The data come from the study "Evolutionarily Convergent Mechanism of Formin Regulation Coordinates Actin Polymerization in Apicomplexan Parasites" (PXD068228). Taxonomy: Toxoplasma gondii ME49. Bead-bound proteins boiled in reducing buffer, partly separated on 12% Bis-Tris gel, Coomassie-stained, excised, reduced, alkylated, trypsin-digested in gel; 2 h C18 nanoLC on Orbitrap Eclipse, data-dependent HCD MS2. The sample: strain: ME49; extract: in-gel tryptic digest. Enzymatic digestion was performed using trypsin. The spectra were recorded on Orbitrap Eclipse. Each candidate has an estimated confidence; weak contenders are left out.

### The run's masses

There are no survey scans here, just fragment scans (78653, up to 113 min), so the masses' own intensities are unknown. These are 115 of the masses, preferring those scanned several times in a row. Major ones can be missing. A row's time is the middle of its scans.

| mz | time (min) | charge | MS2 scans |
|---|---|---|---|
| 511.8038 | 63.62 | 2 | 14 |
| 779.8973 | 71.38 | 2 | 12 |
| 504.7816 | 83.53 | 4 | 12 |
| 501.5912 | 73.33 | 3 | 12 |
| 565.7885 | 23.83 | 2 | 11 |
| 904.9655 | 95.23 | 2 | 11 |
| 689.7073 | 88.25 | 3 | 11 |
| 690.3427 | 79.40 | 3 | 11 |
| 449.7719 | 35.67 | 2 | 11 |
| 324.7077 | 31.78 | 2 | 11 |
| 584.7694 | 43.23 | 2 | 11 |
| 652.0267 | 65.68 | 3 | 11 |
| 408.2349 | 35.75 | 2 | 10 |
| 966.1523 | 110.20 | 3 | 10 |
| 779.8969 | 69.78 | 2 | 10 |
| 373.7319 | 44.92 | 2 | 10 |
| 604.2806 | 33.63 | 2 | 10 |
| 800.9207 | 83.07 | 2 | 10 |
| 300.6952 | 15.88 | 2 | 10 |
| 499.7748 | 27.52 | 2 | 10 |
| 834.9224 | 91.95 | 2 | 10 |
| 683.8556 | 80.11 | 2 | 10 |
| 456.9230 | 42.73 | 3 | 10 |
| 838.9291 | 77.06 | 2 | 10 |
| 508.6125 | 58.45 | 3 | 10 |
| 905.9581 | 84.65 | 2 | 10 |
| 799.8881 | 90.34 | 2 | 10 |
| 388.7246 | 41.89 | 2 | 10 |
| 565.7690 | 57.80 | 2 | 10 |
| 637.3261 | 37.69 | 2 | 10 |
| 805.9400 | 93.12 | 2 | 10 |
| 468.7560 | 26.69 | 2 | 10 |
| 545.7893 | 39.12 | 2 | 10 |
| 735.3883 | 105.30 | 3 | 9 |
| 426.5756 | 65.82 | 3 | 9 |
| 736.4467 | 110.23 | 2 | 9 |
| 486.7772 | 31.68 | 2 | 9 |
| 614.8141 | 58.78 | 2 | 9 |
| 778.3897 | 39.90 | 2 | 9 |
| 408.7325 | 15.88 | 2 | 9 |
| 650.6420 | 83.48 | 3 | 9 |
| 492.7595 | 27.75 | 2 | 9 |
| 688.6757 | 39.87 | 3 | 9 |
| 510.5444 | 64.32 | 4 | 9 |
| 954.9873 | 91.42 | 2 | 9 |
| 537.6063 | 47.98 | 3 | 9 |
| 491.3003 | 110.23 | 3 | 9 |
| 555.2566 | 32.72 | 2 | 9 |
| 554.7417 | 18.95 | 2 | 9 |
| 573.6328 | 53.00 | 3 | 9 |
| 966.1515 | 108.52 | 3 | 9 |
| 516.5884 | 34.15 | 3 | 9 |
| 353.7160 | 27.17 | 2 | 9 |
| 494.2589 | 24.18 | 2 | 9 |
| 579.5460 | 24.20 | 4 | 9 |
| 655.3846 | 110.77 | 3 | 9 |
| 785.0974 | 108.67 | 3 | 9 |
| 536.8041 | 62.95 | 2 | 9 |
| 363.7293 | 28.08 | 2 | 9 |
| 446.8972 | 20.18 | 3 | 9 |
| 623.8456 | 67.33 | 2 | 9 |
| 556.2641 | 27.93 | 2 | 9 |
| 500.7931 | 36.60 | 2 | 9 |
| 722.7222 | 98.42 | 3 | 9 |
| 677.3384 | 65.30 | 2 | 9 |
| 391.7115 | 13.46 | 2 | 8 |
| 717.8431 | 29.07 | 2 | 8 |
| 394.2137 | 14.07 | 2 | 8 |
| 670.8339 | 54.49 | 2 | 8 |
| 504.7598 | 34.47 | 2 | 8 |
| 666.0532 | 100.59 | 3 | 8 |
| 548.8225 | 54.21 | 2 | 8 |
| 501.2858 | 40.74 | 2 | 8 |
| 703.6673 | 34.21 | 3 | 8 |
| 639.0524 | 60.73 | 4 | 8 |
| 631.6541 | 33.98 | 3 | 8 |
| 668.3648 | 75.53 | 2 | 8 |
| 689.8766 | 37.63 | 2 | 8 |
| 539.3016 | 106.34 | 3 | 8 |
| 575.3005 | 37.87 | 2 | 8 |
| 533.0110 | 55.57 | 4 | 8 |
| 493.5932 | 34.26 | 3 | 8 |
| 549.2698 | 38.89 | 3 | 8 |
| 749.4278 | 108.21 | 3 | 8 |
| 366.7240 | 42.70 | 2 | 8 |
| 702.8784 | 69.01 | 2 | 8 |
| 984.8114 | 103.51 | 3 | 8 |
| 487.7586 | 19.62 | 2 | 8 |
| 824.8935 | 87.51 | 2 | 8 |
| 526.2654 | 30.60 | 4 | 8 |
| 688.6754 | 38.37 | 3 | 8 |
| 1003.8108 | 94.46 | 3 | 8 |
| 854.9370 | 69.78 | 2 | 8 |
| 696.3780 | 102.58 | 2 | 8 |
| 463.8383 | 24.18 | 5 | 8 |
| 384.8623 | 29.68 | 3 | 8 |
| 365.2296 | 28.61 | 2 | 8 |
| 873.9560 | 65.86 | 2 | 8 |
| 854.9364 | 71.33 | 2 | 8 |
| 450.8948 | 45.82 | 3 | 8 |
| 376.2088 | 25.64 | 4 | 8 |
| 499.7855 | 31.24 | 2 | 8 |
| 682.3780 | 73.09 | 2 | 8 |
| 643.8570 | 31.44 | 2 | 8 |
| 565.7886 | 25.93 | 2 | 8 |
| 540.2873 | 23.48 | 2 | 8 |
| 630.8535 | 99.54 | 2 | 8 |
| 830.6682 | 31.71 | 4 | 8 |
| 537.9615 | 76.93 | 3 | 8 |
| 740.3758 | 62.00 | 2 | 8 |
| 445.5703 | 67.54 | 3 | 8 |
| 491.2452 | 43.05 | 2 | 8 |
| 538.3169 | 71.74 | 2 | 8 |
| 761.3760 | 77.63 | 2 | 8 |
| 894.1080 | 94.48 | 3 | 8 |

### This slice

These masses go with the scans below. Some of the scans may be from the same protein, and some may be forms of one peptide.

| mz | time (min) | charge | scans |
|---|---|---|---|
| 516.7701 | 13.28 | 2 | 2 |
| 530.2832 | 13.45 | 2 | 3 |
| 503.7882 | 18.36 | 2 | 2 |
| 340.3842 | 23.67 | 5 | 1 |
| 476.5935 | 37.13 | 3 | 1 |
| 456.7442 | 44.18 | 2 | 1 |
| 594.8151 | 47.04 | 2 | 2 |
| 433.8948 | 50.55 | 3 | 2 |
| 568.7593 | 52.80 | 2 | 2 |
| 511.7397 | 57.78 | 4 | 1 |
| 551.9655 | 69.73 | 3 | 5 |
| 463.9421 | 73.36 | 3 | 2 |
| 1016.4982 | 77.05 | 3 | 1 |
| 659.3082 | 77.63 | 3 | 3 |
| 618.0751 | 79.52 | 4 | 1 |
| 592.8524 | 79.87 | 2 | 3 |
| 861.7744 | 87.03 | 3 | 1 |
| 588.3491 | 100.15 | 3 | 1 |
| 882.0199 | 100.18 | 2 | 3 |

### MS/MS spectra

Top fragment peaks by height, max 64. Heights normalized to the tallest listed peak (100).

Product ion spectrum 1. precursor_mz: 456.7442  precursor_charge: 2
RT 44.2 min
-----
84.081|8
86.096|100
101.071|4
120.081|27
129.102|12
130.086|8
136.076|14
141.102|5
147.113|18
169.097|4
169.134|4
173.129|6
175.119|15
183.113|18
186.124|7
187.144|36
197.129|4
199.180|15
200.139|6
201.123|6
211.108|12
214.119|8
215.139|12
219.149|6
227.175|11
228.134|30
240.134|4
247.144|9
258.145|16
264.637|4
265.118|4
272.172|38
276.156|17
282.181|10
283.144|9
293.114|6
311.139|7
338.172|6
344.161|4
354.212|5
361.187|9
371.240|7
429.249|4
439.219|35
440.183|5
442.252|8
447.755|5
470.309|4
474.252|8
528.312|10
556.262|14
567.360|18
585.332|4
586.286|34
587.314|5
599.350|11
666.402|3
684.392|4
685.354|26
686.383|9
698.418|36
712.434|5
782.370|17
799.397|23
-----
Likeliest peptide: LNVFYEK (0.99)
Protein: Transmembrane protein (TGME49_269690, S8F4H5)
Peak annotations: 84.081 imm(K-NH3), 86.096 imm(L/I), 120.081 imm(F), 129.102 y1-H2O, 130.086 y1-NH3, 136.076 imm(Y), 147.113 y1, 186.124 NV-CO internal, 200.139 a2, 211.108 b2-NH3, 214.119 NV internal, 219.149 VF-CO internal, 228.134 b2, 247.144 VF internal, 258.145 y2-H2O, 265.118 YE-CO internal, 276.156 y2, 283.144 FY-CO internal, 293.114 YE internal, 311.139 FY internal, 361.187 NVF internal, 439.219 y3, 440.183 FYE internal, 586.286 y4, 685.354 y5, 782.370 y6-NH3, 799.397 y6
Likely also present: FRDHFVPVPVR, charge 3, m/z 456.92; its peaks: 175.119 y1, 371.240 y3, 470.309 y4, 556.262 b4, 567.360 y5

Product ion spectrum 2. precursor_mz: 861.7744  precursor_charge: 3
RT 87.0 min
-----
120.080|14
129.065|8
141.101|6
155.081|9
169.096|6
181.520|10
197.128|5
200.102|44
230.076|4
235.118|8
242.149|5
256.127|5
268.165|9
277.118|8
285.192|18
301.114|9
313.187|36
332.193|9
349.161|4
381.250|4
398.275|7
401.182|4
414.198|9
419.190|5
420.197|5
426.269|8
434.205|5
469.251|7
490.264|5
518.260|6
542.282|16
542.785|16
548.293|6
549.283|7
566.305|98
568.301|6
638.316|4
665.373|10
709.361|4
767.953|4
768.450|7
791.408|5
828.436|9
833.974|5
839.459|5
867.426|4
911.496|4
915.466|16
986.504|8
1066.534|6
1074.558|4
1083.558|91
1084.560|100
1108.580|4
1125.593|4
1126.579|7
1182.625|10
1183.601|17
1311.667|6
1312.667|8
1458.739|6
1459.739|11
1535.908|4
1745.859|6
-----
Likeliest peptide: GAALINDALGTQFEVPASYVPHNAK (0.90)
Protein: Transmembrane protein (TGME49_269690, S8F4H5)
Peak annotations: 120.080 imm(F), 129.065 b2, 141.101 PA-CO internal, 169.096 PA internal, 197.128 VP internal, 200.102 b3, 230.076 ND internal, 235.118 PH internal, 242.149 ALG internal, 256.127 PAS internal, 268.165 VPA internal, 277.118 FE internal, 285.192 a4, 301.114 NDA internal, 313.187 b4, 332.193 y3, 349.161 PHN internal, 398.275 a5, 414.198 INDA internal, 419.190 PASY internal, 420.197 PHNA internal, 426.269 b5, 434.205 GTQF internal, 469.251 y4, 518.260 PASYV internal, 542.282 y10++, 542.785 y10++ isotope, 549.283 y5-NH3, 566.305 y5, 638.316 b7-NH3, 665.373 y6, 828.436 y7, 839.459 b9, 915.466 y8, 986.504 y9, 1066.534 y10-NH3, 1083.558 y10, 1084.560 y10 isotope, 1125.593 b12, 1126.579 b22++, 1182.625 y11, 1183.601 b23++, 1311.667 y12, 1312.667 y12 isotope, 1458.739 y13

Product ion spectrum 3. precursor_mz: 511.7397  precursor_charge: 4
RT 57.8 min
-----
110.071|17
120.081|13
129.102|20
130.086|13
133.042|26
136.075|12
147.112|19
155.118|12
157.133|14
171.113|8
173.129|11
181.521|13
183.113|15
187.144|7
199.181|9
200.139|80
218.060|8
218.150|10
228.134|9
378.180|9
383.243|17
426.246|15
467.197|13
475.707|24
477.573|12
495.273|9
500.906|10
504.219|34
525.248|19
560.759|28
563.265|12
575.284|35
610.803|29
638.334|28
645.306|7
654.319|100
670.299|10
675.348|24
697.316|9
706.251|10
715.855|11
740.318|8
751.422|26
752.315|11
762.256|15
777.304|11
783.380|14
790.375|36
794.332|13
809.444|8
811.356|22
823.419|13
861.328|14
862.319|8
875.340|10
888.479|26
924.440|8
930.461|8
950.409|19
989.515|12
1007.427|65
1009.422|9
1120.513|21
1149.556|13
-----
Likeliest peptide: NGAHSIC[+57.0215]AILGC[+57.0215]DYEHVK (0.99)
Protein: Transmembrane protein (TGME49_269690, S8F4H5)
Peak annotations: 110.071 imm(H), 129.102 y1-H2O, 130.086 y1-NH3, 133.042 imm(C(cam)), 136.075 imm(Y), 147.112 y1, 383.243 y3, 467.197 b5, 475.707 y7++, 504.219 y8++, 560.759 y9++, 563.265 b6-NH3, 675.348 y5, 740.318 b7, 790.375 y6, 794.332 b8-NH3, 811.356 b8, 924.440 b9, 950.409 y7, 1007.427 y8, 1120.513 y9

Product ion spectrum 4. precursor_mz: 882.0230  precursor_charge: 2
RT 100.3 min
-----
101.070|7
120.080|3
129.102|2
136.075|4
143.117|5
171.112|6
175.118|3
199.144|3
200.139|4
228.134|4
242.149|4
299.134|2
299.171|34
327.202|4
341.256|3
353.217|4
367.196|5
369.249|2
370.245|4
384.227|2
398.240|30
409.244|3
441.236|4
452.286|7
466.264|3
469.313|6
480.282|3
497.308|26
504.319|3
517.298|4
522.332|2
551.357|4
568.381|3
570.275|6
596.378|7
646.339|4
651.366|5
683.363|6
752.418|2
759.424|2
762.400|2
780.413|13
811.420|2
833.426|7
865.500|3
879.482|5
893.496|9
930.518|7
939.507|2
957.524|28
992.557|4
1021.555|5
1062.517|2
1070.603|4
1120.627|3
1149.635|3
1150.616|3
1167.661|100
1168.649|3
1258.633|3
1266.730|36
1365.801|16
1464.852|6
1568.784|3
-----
Likeliest peptide: GLQVVVPLPTLEEIQK (0.99)
Protein: Transmembrane protein (TGME49_269690, S8F4H5)
Peak annotations: 101.070 imm(Q), 129.102 y1-H2O, 143.117 a2, 171.112 b2, 199.144 VV internal, 200.139 QV-CO internal, 228.134 QV internal, 242.149 LQ internal, 299.171 b3, 327.202 QVV internal, 370.245 y3-H2O, 398.240 b4, 409.244 PLPT internal, 441.236 PTLE internal, 469.313 a5, 480.282 b5-NH3, 497.308 b5, 517.298 y4, 522.332 PLPTL internal, 568.381 a6, 570.275 PTLEE internal, 596.378 b6, 646.339 y5, 651.366 PLPTLE internal, 683.363 PTLEEI internal, 759.424 y6, 939.507 y8-H2O, 957.524 y8, 1070.603 y9, 1167.661 y10, 1266.730 y11, 1365.801 y12

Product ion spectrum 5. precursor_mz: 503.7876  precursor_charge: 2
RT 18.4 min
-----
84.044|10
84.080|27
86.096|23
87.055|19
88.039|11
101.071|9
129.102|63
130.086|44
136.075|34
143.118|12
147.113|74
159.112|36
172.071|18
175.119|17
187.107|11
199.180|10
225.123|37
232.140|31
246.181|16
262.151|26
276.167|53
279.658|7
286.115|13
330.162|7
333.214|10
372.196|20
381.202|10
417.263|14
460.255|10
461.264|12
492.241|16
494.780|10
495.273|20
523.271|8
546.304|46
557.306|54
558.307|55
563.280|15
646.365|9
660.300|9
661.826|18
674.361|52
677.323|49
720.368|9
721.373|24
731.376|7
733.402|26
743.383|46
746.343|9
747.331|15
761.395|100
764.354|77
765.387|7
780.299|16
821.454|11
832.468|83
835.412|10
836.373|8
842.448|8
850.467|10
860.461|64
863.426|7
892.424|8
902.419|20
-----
Likeliest peptide: RLFEQSVK (0.99)
Protein: Transmembrane protein (TGME49_269690, S8F4H5)
Peak annotations: 84.044 imm(E-H2O), 84.080 imm(K-NH3), 86.096 imm(L/I), 101.071 imm(Q), 129.102 y1-H2O, 130.086 y1-NH3, 147.113 y1, 159.112 SV-CO internal, 187.107 SV internal, 246.181 y2, 333.214 y3, 372.196 b6-H2O++, 381.202 b6++, 417.263 b3, 494.780 prec-H2O++, 495.273 prec-NH3++, 546.304 b4, 646.365 a5, 674.361 b5, 733.402 a6, 743.383 b6-H2O, 761.395 b6, 832.468 y7-H2O, 842.448 b7-H2O, 850.467 y7, 860.461 b7
Likely also present: NGNYPIDGR, charge 2, m/z 503.24; its peaks: 172.071 b2, 175.119 y1, 232.140 y2, 286.115 b3, 460.255 y4, 557.306 y5, 720.368 y6

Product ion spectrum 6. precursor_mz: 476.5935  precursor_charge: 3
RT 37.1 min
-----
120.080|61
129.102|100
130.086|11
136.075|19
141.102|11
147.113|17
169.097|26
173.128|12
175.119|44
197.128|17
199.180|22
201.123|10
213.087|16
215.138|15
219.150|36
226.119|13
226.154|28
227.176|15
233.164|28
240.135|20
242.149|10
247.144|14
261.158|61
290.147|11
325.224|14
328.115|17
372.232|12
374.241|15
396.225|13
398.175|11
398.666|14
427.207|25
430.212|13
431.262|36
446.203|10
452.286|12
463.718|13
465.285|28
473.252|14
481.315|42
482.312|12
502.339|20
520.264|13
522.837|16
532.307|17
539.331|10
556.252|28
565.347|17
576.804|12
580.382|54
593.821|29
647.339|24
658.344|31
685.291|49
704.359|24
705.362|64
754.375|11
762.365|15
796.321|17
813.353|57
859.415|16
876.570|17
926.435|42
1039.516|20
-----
Likeliest peptide: KFLLLQEEHDR (0.99)
Protein: Transmembrane protein (TGME49_269690, S8F4H5)
Peak annotations: 120.080 imm(F), 175.119 y1, 290.147 y2, 372.232 b3-NH3, 398.175 y6-H2O++, 398.666 y6-NH3++, 427.207 y3, 463.718 y7++, 502.339 b4, 520.264 y8++, 556.252 y4, 576.804 y9++, 685.291 y5, 796.321 y6-NH3, 813.353 y6, 926.435 y7, 1039.516 y8
Likely also present: KPVVGVPKPAAPDDTGINK, charge 4, m/z 476.52; its peaks: 147.113 y1, 226.154 b2, 261.158 y2, 325.224 b3, 374.241 y3, 431.262 y4, 481.315 b5, 532.307 y5, 580.382 b6, 647.339 y6, 762.365 y7, 859.415 y8

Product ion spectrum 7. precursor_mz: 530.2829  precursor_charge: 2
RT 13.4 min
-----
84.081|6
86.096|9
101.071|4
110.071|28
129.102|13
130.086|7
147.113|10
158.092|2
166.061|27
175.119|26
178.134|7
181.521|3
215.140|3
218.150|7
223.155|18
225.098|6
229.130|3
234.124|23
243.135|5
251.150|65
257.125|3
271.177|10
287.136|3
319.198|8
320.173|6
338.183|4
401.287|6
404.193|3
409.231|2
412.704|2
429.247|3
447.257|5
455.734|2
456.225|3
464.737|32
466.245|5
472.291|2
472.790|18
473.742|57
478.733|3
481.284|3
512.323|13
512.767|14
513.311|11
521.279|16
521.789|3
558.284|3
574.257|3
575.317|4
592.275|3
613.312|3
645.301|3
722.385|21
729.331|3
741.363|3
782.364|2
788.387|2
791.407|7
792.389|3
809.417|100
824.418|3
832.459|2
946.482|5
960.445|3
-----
Likeliest peptide: LHSFQQTAK (0.99)
Protein: Transmembrane protein (TGME49_269690, S8F4H5)
Peak annotations: 84.081 imm(K-NH3), 86.096 imm(L/I), 101.071 imm(Q), 110.071 imm(H), 129.102 y1-H2O, 130.086 y1-NH3, 147.113 y1, 218.150 y2, 223.155 a2, 225.098 HS internal, 229.130 QQ-CO internal, 234.124 b4-H2O++, 251.150 b2, 257.125 QQ internal, 319.198 y3, 320.173 b3-H2O, 338.183 b3, 404.193 FQQ internal, 412.704 b7-H2O++, 429.247 y4-H2O, 447.257 y4, 464.737 y8-H2O++, 473.742 y8++, 521.279 prec-H2O++, 558.284 y5-NH3, 575.317 y5, 613.312 b5, 722.385 y6, 741.363 b6, 791.407 y7-H2O, 792.389 y7-NH3, 809.417 y7, 946.482 y8

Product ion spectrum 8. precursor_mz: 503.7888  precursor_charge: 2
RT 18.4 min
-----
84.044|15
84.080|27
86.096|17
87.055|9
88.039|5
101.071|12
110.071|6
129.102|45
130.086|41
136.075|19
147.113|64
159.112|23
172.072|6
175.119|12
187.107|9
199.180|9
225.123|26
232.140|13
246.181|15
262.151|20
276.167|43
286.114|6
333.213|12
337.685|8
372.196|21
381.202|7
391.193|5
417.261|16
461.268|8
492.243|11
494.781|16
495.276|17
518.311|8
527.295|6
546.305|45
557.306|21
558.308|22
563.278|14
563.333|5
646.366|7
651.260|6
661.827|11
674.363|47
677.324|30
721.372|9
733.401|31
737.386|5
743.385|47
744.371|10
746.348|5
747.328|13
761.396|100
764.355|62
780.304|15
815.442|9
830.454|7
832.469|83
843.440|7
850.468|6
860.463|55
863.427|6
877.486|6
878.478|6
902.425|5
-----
The same precursor as scan 5 and at about the same time. The peaks in common include scan 5's b5, b6, b6++, b7, y1, y2, y3 and y7.
Likeliest peptide: RLFEQSVK (0.99)
Protein: Transmembrane protein (TGME49_269690, S8F4H5)
Peak annotations: 84.044 imm(E-H2O), 84.080 imm(K-NH3), 86.096 imm(L/I), 101.071 imm(Q), 129.102 y1-H2O, 130.086 y1-NH3, 147.113 y1, 159.112 SV-CO internal, 187.107 SV internal, 246.181 y2, 333.213 y3, 337.685 b5++, 372.196 b6-H2O++, 381.202 b6++, 417.261 b3, 461.268 y4, 494.781 prec-H2O++, 495.276 prec-NH3++, 518.311 a4, 546.305 b4, 646.366 a5, 674.363 b5, 733.401 a6, 737.386 y6, 743.385 b6-H2O, 744.371 b6-NH3, 761.396 b6, 832.469 a7, 843.440 b7-NH3, 850.468 y7, 860.463 b7

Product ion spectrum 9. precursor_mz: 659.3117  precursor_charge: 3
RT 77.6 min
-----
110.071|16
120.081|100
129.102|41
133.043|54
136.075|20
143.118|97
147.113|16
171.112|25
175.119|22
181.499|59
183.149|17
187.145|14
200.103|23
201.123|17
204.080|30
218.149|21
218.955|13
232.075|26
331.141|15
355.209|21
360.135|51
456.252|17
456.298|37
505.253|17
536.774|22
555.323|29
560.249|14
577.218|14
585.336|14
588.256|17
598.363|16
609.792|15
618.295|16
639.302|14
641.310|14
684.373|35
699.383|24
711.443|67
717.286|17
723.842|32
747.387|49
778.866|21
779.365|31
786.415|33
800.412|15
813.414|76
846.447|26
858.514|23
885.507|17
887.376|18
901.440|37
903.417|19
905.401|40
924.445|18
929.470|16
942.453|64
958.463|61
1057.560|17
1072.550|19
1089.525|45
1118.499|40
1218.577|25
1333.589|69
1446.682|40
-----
Likeliest peptide: AVC[+57.0215]AQLDEFEEEVTHAK (0.90)
Protein: Transmembrane protein (TGME49_269690, S8F4H5)
Peak annotations: 110.071 imm(H), 120.081 imm(F), 129.102 y1-H2O, 133.043 imm(C(cam)), 143.118 a2, 147.113 y1, 171.112 b2, 200.103 AQ internal, 201.123 y2-NH3, 204.080 C[+57.0215]A-CO internal, 218.149 y2, 232.075 C[+57.0215]A internal, 331.141 b3, 355.209 y3, 360.135 C[+57.0215]AQ internal, 456.252 y4, 555.323 y5, 609.792 y10++, 684.373 y6, 723.842 y12++, 778.866 y13-H2O++, 779.365 y13-NH3++, 813.414 y7, 887.376 b8, 903.417 y15++, 924.445 y8-H2O, 942.453 y8, 1089.525 y9, 1218.577 y10, 1333.589 y11, 1446.682 y12

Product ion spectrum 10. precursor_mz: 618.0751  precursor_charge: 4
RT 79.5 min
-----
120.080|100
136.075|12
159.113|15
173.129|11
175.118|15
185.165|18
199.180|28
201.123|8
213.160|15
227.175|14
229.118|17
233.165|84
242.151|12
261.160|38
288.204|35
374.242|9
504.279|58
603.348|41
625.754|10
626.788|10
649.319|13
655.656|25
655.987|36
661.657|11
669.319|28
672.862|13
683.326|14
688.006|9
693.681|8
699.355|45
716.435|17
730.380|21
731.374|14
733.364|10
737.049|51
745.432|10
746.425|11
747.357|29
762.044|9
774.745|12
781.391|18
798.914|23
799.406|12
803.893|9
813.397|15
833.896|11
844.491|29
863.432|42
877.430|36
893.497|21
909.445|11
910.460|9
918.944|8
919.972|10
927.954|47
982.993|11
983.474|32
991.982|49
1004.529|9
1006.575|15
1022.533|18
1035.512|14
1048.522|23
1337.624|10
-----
Likeliest peptide: FLLLQEEHDRQTDQLVSELR (0.99)
Protein: Transmembrane protein (TGME49_269690, S8F4H5)
Peak annotations: 120.080 imm(F), 175.118 y1, 185.165 LV-CO internal, 199.180 LL-CO internal, 213.160 LV internal, 227.175 LL internal, 233.165 a2, 242.151 LQ internal, 261.160 b2, 288.204 y2, 374.242 b3, 504.279 y4, 603.348 y5, 661.657 y16+++, 672.862 y11++, 699.355 y17+++, 716.435 y6, 730.380 y12++, 737.049 y18+++, 774.745 y19+++, 798.914 y13++, 813.397 b13++, 844.491 y7, 863.432 y14++, 877.430 b14++, 918.944 y15-H2O++, 927.954 y15++, 983.474 y16-NH3++, 991.982 y16++, 1048.522 y17++

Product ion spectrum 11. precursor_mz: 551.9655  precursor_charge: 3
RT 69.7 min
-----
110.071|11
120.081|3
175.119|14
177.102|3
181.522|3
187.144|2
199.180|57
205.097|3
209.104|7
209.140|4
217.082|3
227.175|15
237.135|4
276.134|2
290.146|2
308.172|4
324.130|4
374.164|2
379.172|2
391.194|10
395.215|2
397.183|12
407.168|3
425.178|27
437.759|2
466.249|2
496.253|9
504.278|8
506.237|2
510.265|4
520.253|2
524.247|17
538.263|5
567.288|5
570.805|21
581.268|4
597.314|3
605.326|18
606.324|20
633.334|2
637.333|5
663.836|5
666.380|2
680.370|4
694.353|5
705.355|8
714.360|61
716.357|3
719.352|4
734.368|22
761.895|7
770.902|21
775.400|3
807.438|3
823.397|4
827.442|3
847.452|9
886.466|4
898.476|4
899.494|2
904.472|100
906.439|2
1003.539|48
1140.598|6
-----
Likeliest peptide: LLTDAHVGIETLTDR (0.99)
Protein: Transmembrane protein (TGME49_269690, S8F4H5)
Peak annotations: 110.071 imm(H), 175.119 y1, 199.180 a2, 209.104 AH internal, 209.140 HV-CO internal, 217.082 TD internal, 227.175 b2, 237.135 HV internal, 290.146 y2, 308.172 AHV internal, 324.130 DAH internal, 374.164 y3-NH3, 391.194 y3, 395.215 b8-H2O++, 425.178 TDAH internal, 504.278 y4, 570.805 y10++, 597.314 y11-H2O++, 605.326 y5, 606.324 y11++, 633.334 b6-H2O, 663.836 y12++, 705.355 y13-H2O++, 714.360 y13++, 716.357 y6-H2O, 734.368 y6, 761.895 y14-H2O++, 770.902 y14++, 807.438 b8, 847.452 y7, 886.466 y8-H2O, 904.472 y8, 1003.539 y9, 1140.598 y10
Likely also present: GFAFITYQR, charge 2, m/z 551.79; its peaks: 205.097 b2, 276.134 b3, 567.288 y4, 637.333 b6, 680.370 y5, 827.442 y6, 898.476 y7

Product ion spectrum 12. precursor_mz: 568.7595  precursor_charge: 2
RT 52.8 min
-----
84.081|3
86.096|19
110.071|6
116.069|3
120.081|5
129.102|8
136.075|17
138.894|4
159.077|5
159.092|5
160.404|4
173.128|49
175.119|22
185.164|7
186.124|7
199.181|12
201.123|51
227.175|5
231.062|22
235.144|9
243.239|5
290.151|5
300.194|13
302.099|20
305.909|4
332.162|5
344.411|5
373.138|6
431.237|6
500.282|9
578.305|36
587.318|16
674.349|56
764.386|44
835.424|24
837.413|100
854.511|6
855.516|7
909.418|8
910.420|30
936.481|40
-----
Likeliest peptide: DDAAWFQQR (0.99)
Protein: Transmembrane protein (TGME49_269690, S8F4H5)
Peak annotations: 120.081 imm(F), 159.092 imm(W), 175.119 y1, 231.062 b2, 302.099 b3, 373.138 b4, 431.237 y3, 578.305 y4, 764.386 y5, 835.424 y6
Likely also present: SLVYSSPLDR, charge 2, m/z 568.80; its peaks: 201.123 b2, 300.194 b3, 500.282 y4, 587.318 y5, 674.349 y6, 837.413 y7, 936.481 y8

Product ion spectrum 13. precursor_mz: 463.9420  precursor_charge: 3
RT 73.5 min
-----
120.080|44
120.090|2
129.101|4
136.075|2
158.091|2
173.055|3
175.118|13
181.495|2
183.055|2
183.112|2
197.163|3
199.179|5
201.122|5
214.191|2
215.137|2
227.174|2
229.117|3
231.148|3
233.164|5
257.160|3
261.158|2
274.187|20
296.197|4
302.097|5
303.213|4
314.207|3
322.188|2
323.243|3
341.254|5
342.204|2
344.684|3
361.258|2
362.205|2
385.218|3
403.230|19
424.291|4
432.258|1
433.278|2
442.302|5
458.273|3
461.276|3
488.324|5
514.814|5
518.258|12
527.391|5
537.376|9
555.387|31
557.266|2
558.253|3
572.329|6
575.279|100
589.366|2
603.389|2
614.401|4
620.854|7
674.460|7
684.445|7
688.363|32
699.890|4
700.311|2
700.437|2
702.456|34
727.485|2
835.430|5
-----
Likeliest peptide: KLVTLFLGDEVR (0.99)
Protein: Transmembrane protein (TGME49_269690, S8F4H5)
Peak annotations: 120.080 imm(F), 158.091 y1-NH3, 173.055 GD internal, 175.118 y1, 183.112 VT-H2O internal, 201.122 VT internal, 214.191 a2, 215.137 TL internal, 229.117 EV internal, 233.164 LF-CO internal, 257.160 y2-NH3, 261.158 LF internal, 274.187 y2, 296.197 LVT-H2O internal, 302.097 GDE internal, 314.207 LVT internal, 323.243 b3-H2O, 341.254 b3, 344.684 y6++, 362.205 TLF internal, 385.218 y3-H2O, 403.230 y3, 424.291 b4-H2O, 442.302 b4, 461.276 VTLF internal, 518.258 y4, 527.391 a5, 537.376 b5-H2O, 555.387 b5, 557.266 y5-H2O, 558.253 y5-NH3, 575.279 y5, 674.460 a6, 684.445 b6-H2O, 688.363 y6, 702.456 b6, 835.430 y7

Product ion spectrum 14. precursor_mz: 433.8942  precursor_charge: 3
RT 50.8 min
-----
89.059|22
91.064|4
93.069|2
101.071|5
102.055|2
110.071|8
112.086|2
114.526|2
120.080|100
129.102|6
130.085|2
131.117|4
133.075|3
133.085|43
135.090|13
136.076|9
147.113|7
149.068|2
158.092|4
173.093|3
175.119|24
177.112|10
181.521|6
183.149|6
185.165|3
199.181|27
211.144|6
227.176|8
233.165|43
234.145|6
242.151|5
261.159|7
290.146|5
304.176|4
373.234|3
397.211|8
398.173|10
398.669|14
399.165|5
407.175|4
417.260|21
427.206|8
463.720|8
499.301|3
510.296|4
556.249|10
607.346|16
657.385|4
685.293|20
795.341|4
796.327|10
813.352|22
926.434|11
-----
Relative to scan 6, the neutral mass is about 128.10 Da lighter. The peaks in common include that scan's y1, y2, y3, y4, y5, y6, y7 and y7++.
Likeliest peptide: FLLLQEEHDR (0.99)
Protein: Transmembrane protein (TGME49_269690, S8F4H5)
Peak annotations: 101.071 imm(Q), 102.055 imm(E), 110.071 imm(H), 112.086 imm(R-NH3), 120.080 imm(F), 158.092 y1-NH3, 175.119 y1, 199.181 LL-CO internal, 227.176 LL internal, 233.165 a2, 242.151 LQ internal, 261.159 b2, 290.146 y2, 398.173 y6-H2O++, 398.669 y6-NH3++, 407.175 y6++, 427.206 y3, 463.720 y7++, 556.249 y4, 685.293 y5, 795.341 y6-H2O, 796.327 y6-NH3, 813.352 y6, 926.434 y7

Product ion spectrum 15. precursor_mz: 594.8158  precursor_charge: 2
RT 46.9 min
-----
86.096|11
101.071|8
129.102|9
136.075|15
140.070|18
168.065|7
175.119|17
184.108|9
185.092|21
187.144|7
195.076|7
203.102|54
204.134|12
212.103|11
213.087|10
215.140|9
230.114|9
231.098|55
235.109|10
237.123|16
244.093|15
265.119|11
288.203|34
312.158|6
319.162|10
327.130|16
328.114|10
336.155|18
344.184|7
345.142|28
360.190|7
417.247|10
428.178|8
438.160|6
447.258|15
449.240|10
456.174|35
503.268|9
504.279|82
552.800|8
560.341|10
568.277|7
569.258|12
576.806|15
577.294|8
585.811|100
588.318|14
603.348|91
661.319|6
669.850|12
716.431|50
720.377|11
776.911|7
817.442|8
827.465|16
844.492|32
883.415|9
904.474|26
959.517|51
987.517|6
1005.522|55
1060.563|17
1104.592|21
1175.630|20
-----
Against scan 10, this peptide measures about 1280.65 Da lighter. Recurring here: that scan's y1, y2, y4, y5, y6 and y7.
Likeliest peptide: QTDQLVSELR (0.99)
Protein: Transmembrane protein (TGME49_269690, S8F4H5)
Peak annotations: 86.096 imm(L/I), 101.071 a1, 175.119 y1, 212.103 b2-H2O, 213.087 b2-NH3, 230.114 b2, 244.093 DQ internal, 288.203 y2, 327.130 b3-H2O, 328.114 b3-NH3, 345.142 b3, 417.247 y3, 456.174 b4-NH3, 504.279 y4, 568.277 b5-H2O, 569.258 b5-NH3, 585.811 prec-H2O++, 603.348 y5, 716.431 y6, 827.465 y7-NH3, 844.492 y7, 883.415 b8-H2O, 959.517 y8, 1060.563 y9
Likely also present: TELTYAVTSEQIKDGK, charge 3, m/z 594.98; its peaks: 204.134 y2, 231.098 b2, 319.162 y3, 344.184 b3, 447.258 y4, 560.341 y5, 817.442 y7, 904.474 y8, 1005.522 y9, 1104.592 y10, 1175.630 y11

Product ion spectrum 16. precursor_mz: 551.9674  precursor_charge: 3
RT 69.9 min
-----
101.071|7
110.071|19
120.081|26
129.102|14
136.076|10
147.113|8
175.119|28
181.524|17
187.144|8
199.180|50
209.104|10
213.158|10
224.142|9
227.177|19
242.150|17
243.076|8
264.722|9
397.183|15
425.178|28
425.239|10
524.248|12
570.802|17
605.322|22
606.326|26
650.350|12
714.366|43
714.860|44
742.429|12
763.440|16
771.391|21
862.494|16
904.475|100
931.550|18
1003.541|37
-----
The same precursor as scan 11 and at about the same time. The peaks in common include scan 11's b2, y1, y5, y8, y9, y10++, y11++ and y13++.
Likeliest peptide: LLTDAHVGIETLTDR (0.99)
Protein: Transmembrane protein (TGME49_269690, S8F4H5)
Peak annotations: 110.071 imm(H), 175.119 y1, 199.180 a2, 209.104 AH internal, 227.177 b2, 425.178 TDAH internal, 425.239 b4-H2O, 570.802 y10++, 605.322 y5, 606.326 y11++, 714.366 y13++, 904.475 y8, 1003.541 y9

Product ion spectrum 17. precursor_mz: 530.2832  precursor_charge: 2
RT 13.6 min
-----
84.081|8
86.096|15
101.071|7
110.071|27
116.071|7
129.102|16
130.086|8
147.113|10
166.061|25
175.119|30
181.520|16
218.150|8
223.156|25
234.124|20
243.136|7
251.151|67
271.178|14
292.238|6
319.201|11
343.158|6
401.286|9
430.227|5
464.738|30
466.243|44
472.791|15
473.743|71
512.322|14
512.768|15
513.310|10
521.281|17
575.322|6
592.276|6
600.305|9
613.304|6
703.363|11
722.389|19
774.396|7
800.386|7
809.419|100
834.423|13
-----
The same precursor as scan 7 and at about the same time. Shared peaks include scan 7's b5, y1, y2, y3, y5, y6, y7 and y8++.
Likeliest peptide: LHSFQQTAK (0.99)
Protein: Transmembrane protein (TGME49_269690, S8F4H5)
Peak annotations: 84.081 imm(K-NH3), 86.096 imm(L/I), 101.071 imm(Q), 110.071 imm(H), 129.102 y1-H2O, 130.086 y1-NH3, 147.113 y1, 218.150 y2, 223.156 a2, 234.124 b4-H2O++, 251.151 b2, 319.201 y3, 430.227 y4-NH3, 464.738 y8-H2O++, 473.743 y8++, 521.281 prec-H2O++, 575.322 y5, 613.304 b5, 722.389 y6, 809.419 y7

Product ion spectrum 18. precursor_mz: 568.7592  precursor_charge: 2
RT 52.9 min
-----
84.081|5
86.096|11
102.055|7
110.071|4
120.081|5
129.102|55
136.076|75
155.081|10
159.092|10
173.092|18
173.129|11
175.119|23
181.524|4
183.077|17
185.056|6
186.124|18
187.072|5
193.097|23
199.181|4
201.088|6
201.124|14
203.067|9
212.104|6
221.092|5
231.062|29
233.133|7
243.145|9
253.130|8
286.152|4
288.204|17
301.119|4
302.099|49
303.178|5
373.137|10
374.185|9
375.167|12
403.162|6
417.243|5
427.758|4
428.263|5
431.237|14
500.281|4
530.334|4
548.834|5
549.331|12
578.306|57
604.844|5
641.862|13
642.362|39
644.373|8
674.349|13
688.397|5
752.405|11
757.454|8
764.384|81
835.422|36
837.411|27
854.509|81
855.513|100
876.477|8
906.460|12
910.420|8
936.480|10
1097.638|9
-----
Same precursor as scan 12 and at about the same time. Shared peaks include scan 12's b2, b3, b4, y1, y3, y4, y5 and y6.
Likeliest peptide: DDAAWFQQR (0.99)
Protein: Transmembrane protein (TGME49_269690, S8F4H5)
Peak annotations: 120.081 imm(F), 159.092 imm(W), 175.119 y1, 203.067 a2, 231.062 b2, 286.152 y2-NH3, 302.099 b3, 303.178 y2, 373.137 b4, 374.185 y5-NH3++, 431.237 y3, 578.306 y4, 764.384 y5, 835.422 y6, 906.460 y7
Likely also present: SLVYSSPLDR, charge 2, m/z 568.80; its peaks: 201.124 b2, 500.281 y4, 674.349 y6, 837.411 y7, 936.480 y8

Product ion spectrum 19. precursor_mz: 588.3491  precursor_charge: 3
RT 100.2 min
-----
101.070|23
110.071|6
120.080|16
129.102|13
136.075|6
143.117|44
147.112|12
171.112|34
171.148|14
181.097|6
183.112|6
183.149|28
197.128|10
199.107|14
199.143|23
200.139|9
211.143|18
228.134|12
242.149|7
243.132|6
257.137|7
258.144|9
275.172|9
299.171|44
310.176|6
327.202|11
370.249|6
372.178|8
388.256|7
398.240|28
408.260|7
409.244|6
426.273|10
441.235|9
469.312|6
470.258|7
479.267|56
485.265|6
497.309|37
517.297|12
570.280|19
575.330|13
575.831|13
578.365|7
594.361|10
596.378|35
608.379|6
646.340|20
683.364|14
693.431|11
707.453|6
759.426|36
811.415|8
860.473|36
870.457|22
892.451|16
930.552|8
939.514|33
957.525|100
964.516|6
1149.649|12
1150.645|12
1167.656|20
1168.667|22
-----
The same neutral mass as scan 4, at another charge and at about the same time. The peaks in common include scan 4's b4, b5, b6, y4, y5, y6, y8 and y10.
Likeliest peptide: GLQVVVPLPTLEEIQK (0.99)
Protein: Transmembrane protein (TGME49_269690, S8F4H5)
Peak annotations: 101.070 imm(Q), 129.102 y1-H2O, 143.117 a2, 147.112 y1, 171.112 b2, 171.148 VV-CO internal, 181.097 PT-H2O internal, 183.149 PL-CO internal, 197.128 VP internal, 199.107 PT internal, 199.143 VV internal, 200.139 QV-CO internal, 211.143 PL internal, 228.134 QV internal, 242.149 LQ internal, 243.132 LE internal, 258.144 y2-NH3, 275.172 y2, 299.171 b3, 327.202 QVV internal, 372.178 LEE internal, 388.256 y3, 398.240 b4, 409.244 PLPT internal, 426.273 QVVV internal, 441.235 PTLE internal, 469.312 a5, 470.258 y8-H2O++, 479.267 y8++, 485.265 LEEI internal, 497.309 b5, 517.297 y4, 570.280 PTLEE internal, 575.330 y10-H2O++, 575.831 y10-H2O++ isotope, 578.365 b6-H2O, 596.378 b6, 646.340 y5, 683.364 PTLEEI internal, 693.431 b7, 759.426 y6, 860.473 y7, 939.514 y8-H2O, 957.525 y8, 1149.649 y10-H2O, 1150.645 y10-NH3, 1167.656 y10, 1168.667 y10 isotope

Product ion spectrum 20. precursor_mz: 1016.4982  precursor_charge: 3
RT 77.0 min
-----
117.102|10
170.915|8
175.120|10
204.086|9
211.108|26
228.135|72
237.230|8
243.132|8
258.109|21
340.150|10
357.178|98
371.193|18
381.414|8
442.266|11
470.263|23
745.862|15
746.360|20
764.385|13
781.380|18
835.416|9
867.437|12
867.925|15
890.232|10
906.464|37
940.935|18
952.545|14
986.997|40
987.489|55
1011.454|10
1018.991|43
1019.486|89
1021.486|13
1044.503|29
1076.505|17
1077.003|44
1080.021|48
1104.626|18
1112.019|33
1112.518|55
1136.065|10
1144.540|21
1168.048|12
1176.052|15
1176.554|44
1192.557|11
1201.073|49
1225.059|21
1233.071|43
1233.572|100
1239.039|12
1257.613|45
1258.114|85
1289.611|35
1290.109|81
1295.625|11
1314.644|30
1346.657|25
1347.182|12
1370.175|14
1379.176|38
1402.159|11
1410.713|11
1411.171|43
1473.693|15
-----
Against scan 12, this peptide measures about 1910.97 Da heavier. Recurring here: scan 12's y1, y5 and y6.
Likeliest peptide: VQEILNQADGVM[+15.9949]ATAPTRDDAAWFQQR (0.99)
Protein: Transmembrane protein (TGME49_269690, S8F4H5)
Peak annotations: 175.120 y1, 211.108 b2-NH3, 228.135 b2, 258.109 DAA internal, 340.150 b3-NH3, 357.178 b3, 371.193 QEI internal, 442.266 a4, 470.263 b4, 745.862 y12++, 746.360 y12++ isotope, 764.385 y5, 781.380 y13++, 835.416 y6, 906.464 y7, 940.935 y16++, 1018.991 y18++, 1019.486 y18++ isotope, 1021.486 y8, 1044.503 y19-CH4SO++, 1076.505 y19++, 1080.021 y20-CH4SO++, 1112.019 y20++, 1112.518 y20++ isotope, 1176.052 y21++, 1201.073 y22-CH4SO++, 1233.071 y22++, 1233.572 y22++ isotope, 1257.613 y23-CH4SO++, 1258.114 y23-CH4SO++ isotope, 1289.611 y23++, 1290.109 y23++ isotope, 1314.644 b12, 1402.159 y25-NH3++, 1473.693 y12-NH3

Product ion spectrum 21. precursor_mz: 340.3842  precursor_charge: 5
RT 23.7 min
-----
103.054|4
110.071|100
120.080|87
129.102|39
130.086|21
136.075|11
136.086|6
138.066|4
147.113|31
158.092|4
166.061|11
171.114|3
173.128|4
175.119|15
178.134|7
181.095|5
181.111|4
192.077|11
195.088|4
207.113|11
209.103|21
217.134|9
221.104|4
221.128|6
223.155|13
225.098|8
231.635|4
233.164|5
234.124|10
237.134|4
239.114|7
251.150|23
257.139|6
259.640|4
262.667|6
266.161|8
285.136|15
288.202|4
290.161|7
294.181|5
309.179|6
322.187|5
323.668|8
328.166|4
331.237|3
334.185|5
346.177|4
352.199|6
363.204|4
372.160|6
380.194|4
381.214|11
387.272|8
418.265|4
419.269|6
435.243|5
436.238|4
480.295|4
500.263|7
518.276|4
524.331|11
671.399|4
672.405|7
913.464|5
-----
Likeliest peptide: AHLTHKPTFFHSFK (0.99)
Protein: Transmembrane protein (TGME49_269690, S8F4H5)
Peak annotations: 110.071 imm(H), 120.080 imm(F), 129.102 y1-H2O, 130.086 y1-NH3, 147.113 y1, 181.111 a2, 209.103 b2, 221.104 TH-H2O internal, 223.155 HL-CO internal, 225.098 HS internal, 239.114 TH internal, 251.150 HL internal, 257.139 FH-CO internal, 259.640 y4++, 266.161 HK internal, 285.136 FH internal, 294.181 y2, 322.187 b3, 328.166 PTF-H2O internal, 334.185 HLT-H2O internal, 346.177 PTF internal, 352.199 HLT internal, 363.204 y3-H2O, 381.214 y3, 480.295 LTHK internal, 500.263 y4-H2O, 518.276 y4, 913.464 y7

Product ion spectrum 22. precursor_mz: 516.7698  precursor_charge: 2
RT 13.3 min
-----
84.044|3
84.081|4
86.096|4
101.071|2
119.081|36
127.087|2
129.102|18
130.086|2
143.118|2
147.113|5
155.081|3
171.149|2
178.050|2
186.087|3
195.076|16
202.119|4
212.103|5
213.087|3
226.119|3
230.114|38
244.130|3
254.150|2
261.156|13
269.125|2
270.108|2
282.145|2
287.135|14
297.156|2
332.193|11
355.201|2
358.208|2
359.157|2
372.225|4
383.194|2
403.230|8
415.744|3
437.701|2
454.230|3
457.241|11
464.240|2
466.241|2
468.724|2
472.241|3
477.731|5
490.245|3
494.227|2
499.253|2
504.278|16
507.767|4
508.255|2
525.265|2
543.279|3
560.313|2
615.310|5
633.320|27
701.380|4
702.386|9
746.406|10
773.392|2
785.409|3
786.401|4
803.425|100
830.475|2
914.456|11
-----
Likeliest peptide: TQGIETAANK (0.99)
Protein: Transmembrane protein (TGME49_269690, S8F4H5)
Peak annotations: 84.044 imm(E-H2O), 84.081 imm(K-NH3), 86.096 imm(L/I), 101.071 imm(Q), 129.102 y1-H2O, 130.086 y1-NH3, 147.113 y1, 186.087 QG internal, 202.119 a2, 212.103 b2-H2O, 213.087 b2-NH3, 230.114 b2, 244.130 y2-NH3, 261.156 y2, 269.125 b3-H2O, 270.108 b3-NH3, 287.135 b3, 332.193 y3, 383.194 b4-NH3, 403.230 y4, 457.241 y9-H2O++, 504.278 y5, 507.767 prec-H2O++, 508.255 prec-NH3++, 615.310 y6-H2O, 633.320 y6, 746.406 y7, 785.409 y8-H2O, 786.401 y8-NH3, 803.425 y8, 914.456 y9-NH3

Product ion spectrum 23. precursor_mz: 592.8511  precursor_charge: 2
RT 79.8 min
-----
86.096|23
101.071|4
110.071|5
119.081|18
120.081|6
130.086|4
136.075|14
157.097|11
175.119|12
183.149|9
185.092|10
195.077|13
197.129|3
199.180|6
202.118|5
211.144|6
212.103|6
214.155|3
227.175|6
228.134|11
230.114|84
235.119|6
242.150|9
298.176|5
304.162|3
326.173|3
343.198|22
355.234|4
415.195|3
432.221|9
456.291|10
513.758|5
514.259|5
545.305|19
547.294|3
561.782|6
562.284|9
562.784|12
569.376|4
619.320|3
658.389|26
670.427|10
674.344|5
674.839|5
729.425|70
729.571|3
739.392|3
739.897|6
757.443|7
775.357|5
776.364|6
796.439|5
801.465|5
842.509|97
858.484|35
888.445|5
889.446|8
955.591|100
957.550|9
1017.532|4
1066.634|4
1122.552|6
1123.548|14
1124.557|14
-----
Likeliest peptide: TQILALLQER (0.99)
Protein: Transmembrane protein (TGME49_269690, S8F4H5)
Peak annotations: 86.096 imm(L/I), 101.071 imm(Q), 175.119 y1, 199.180 IL-CO internal, 202.118 a2, 212.103 b2-H2O, 214.155 QI-CO internal, 227.175 IL internal, 230.114 b2, 242.150 QI internal, 304.162 y2, 326.173 b3-NH3, 343.198 b3, 355.234 QIL internal, 415.195 y3-NH3, 432.221 y3, 545.305 y4, 658.389 y5, 729.425 y6, 842.509 y7, 955.591 y8, 1066.634 y9-NH3

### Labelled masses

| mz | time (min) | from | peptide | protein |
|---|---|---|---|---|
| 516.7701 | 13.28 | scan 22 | TQGIETAANK | Transmembrane protein (S8F4H5) |
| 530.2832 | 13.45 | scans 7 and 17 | LHSFQQTAK | Transmembrane protein (S8F4H5) |
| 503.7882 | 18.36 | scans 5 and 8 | RLFEQSVK | Transmembrane protein (S8F4H5) |
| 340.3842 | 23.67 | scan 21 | AHLTHKPTFFHSFK | Transmembrane protein (S8F4H5) |
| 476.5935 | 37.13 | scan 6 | KFLLLQEEHDR | Transmembrane protein (S8F4H5) |
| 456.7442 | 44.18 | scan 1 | LNVFYEK | Transmembrane protein (S8F4H5) |
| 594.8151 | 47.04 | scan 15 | QTDQLVSELR | Transmembrane protein (S8F4H5) |
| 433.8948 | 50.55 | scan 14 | FLLLQEEHDR | Transmembrane protein (S8F4H5) |
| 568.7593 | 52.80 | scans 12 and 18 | DDAAWFQQR | Transmembrane protein (S8F4H5) |
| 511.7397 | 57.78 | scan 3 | NGAHSIC[+57.0215]AILGC[+57.0215]DYEHVK | Transmembrane protein (S8F4H5) |
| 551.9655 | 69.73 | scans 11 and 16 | LLTDAHVGIETLTDR | Transmembrane protein (S8F4H5) |
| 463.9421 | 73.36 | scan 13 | KLVTLFLGDEVR | Transmembrane protein (S8F4H5) |
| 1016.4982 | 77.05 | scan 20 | VQEILNQADGVM[+15.9949]ATAPTRDDAAWFQQR | Transmembrane protein (S8F4H5) |
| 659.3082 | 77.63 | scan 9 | AVC[+57.0215]AQLDEFEEEVTHAK | Transmembrane protein (S8F4H5) |
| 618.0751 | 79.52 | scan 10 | FLLLQEEHDRQTDQLVSELR | Transmembrane protein (S8F4H5) |
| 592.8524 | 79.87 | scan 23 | TQILALLQER | Transmembrane protein (S8F4H5) |
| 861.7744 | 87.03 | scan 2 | GAALINDALGTQFEVPASYVPHNAK | Transmembrane protein (S8F4H5) |
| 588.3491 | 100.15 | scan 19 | GLQVVVPLPTLEEIQK | Transmembrane protein (S8F4H5) |
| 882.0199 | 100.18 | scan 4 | GLQVVVPLPTLEEIQK | Transmembrane protein (S8F4H5) |

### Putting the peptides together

- Scans 1, 2, 3, 4, 5, 6, 7, 8, 9, 10, 11, 12, 13, 14, 15, 16, 17, 18, 19, 20, 21, 22 and 23: 18 peptides of Transmembrane protein (TGME49_269690, S8F4H5). These scans cover residues 57-105, 126-150, 174-189, 216-236, 255-262, 270-284, 295-310, 353-379, 412-433 and 448-457 of its 865 residues.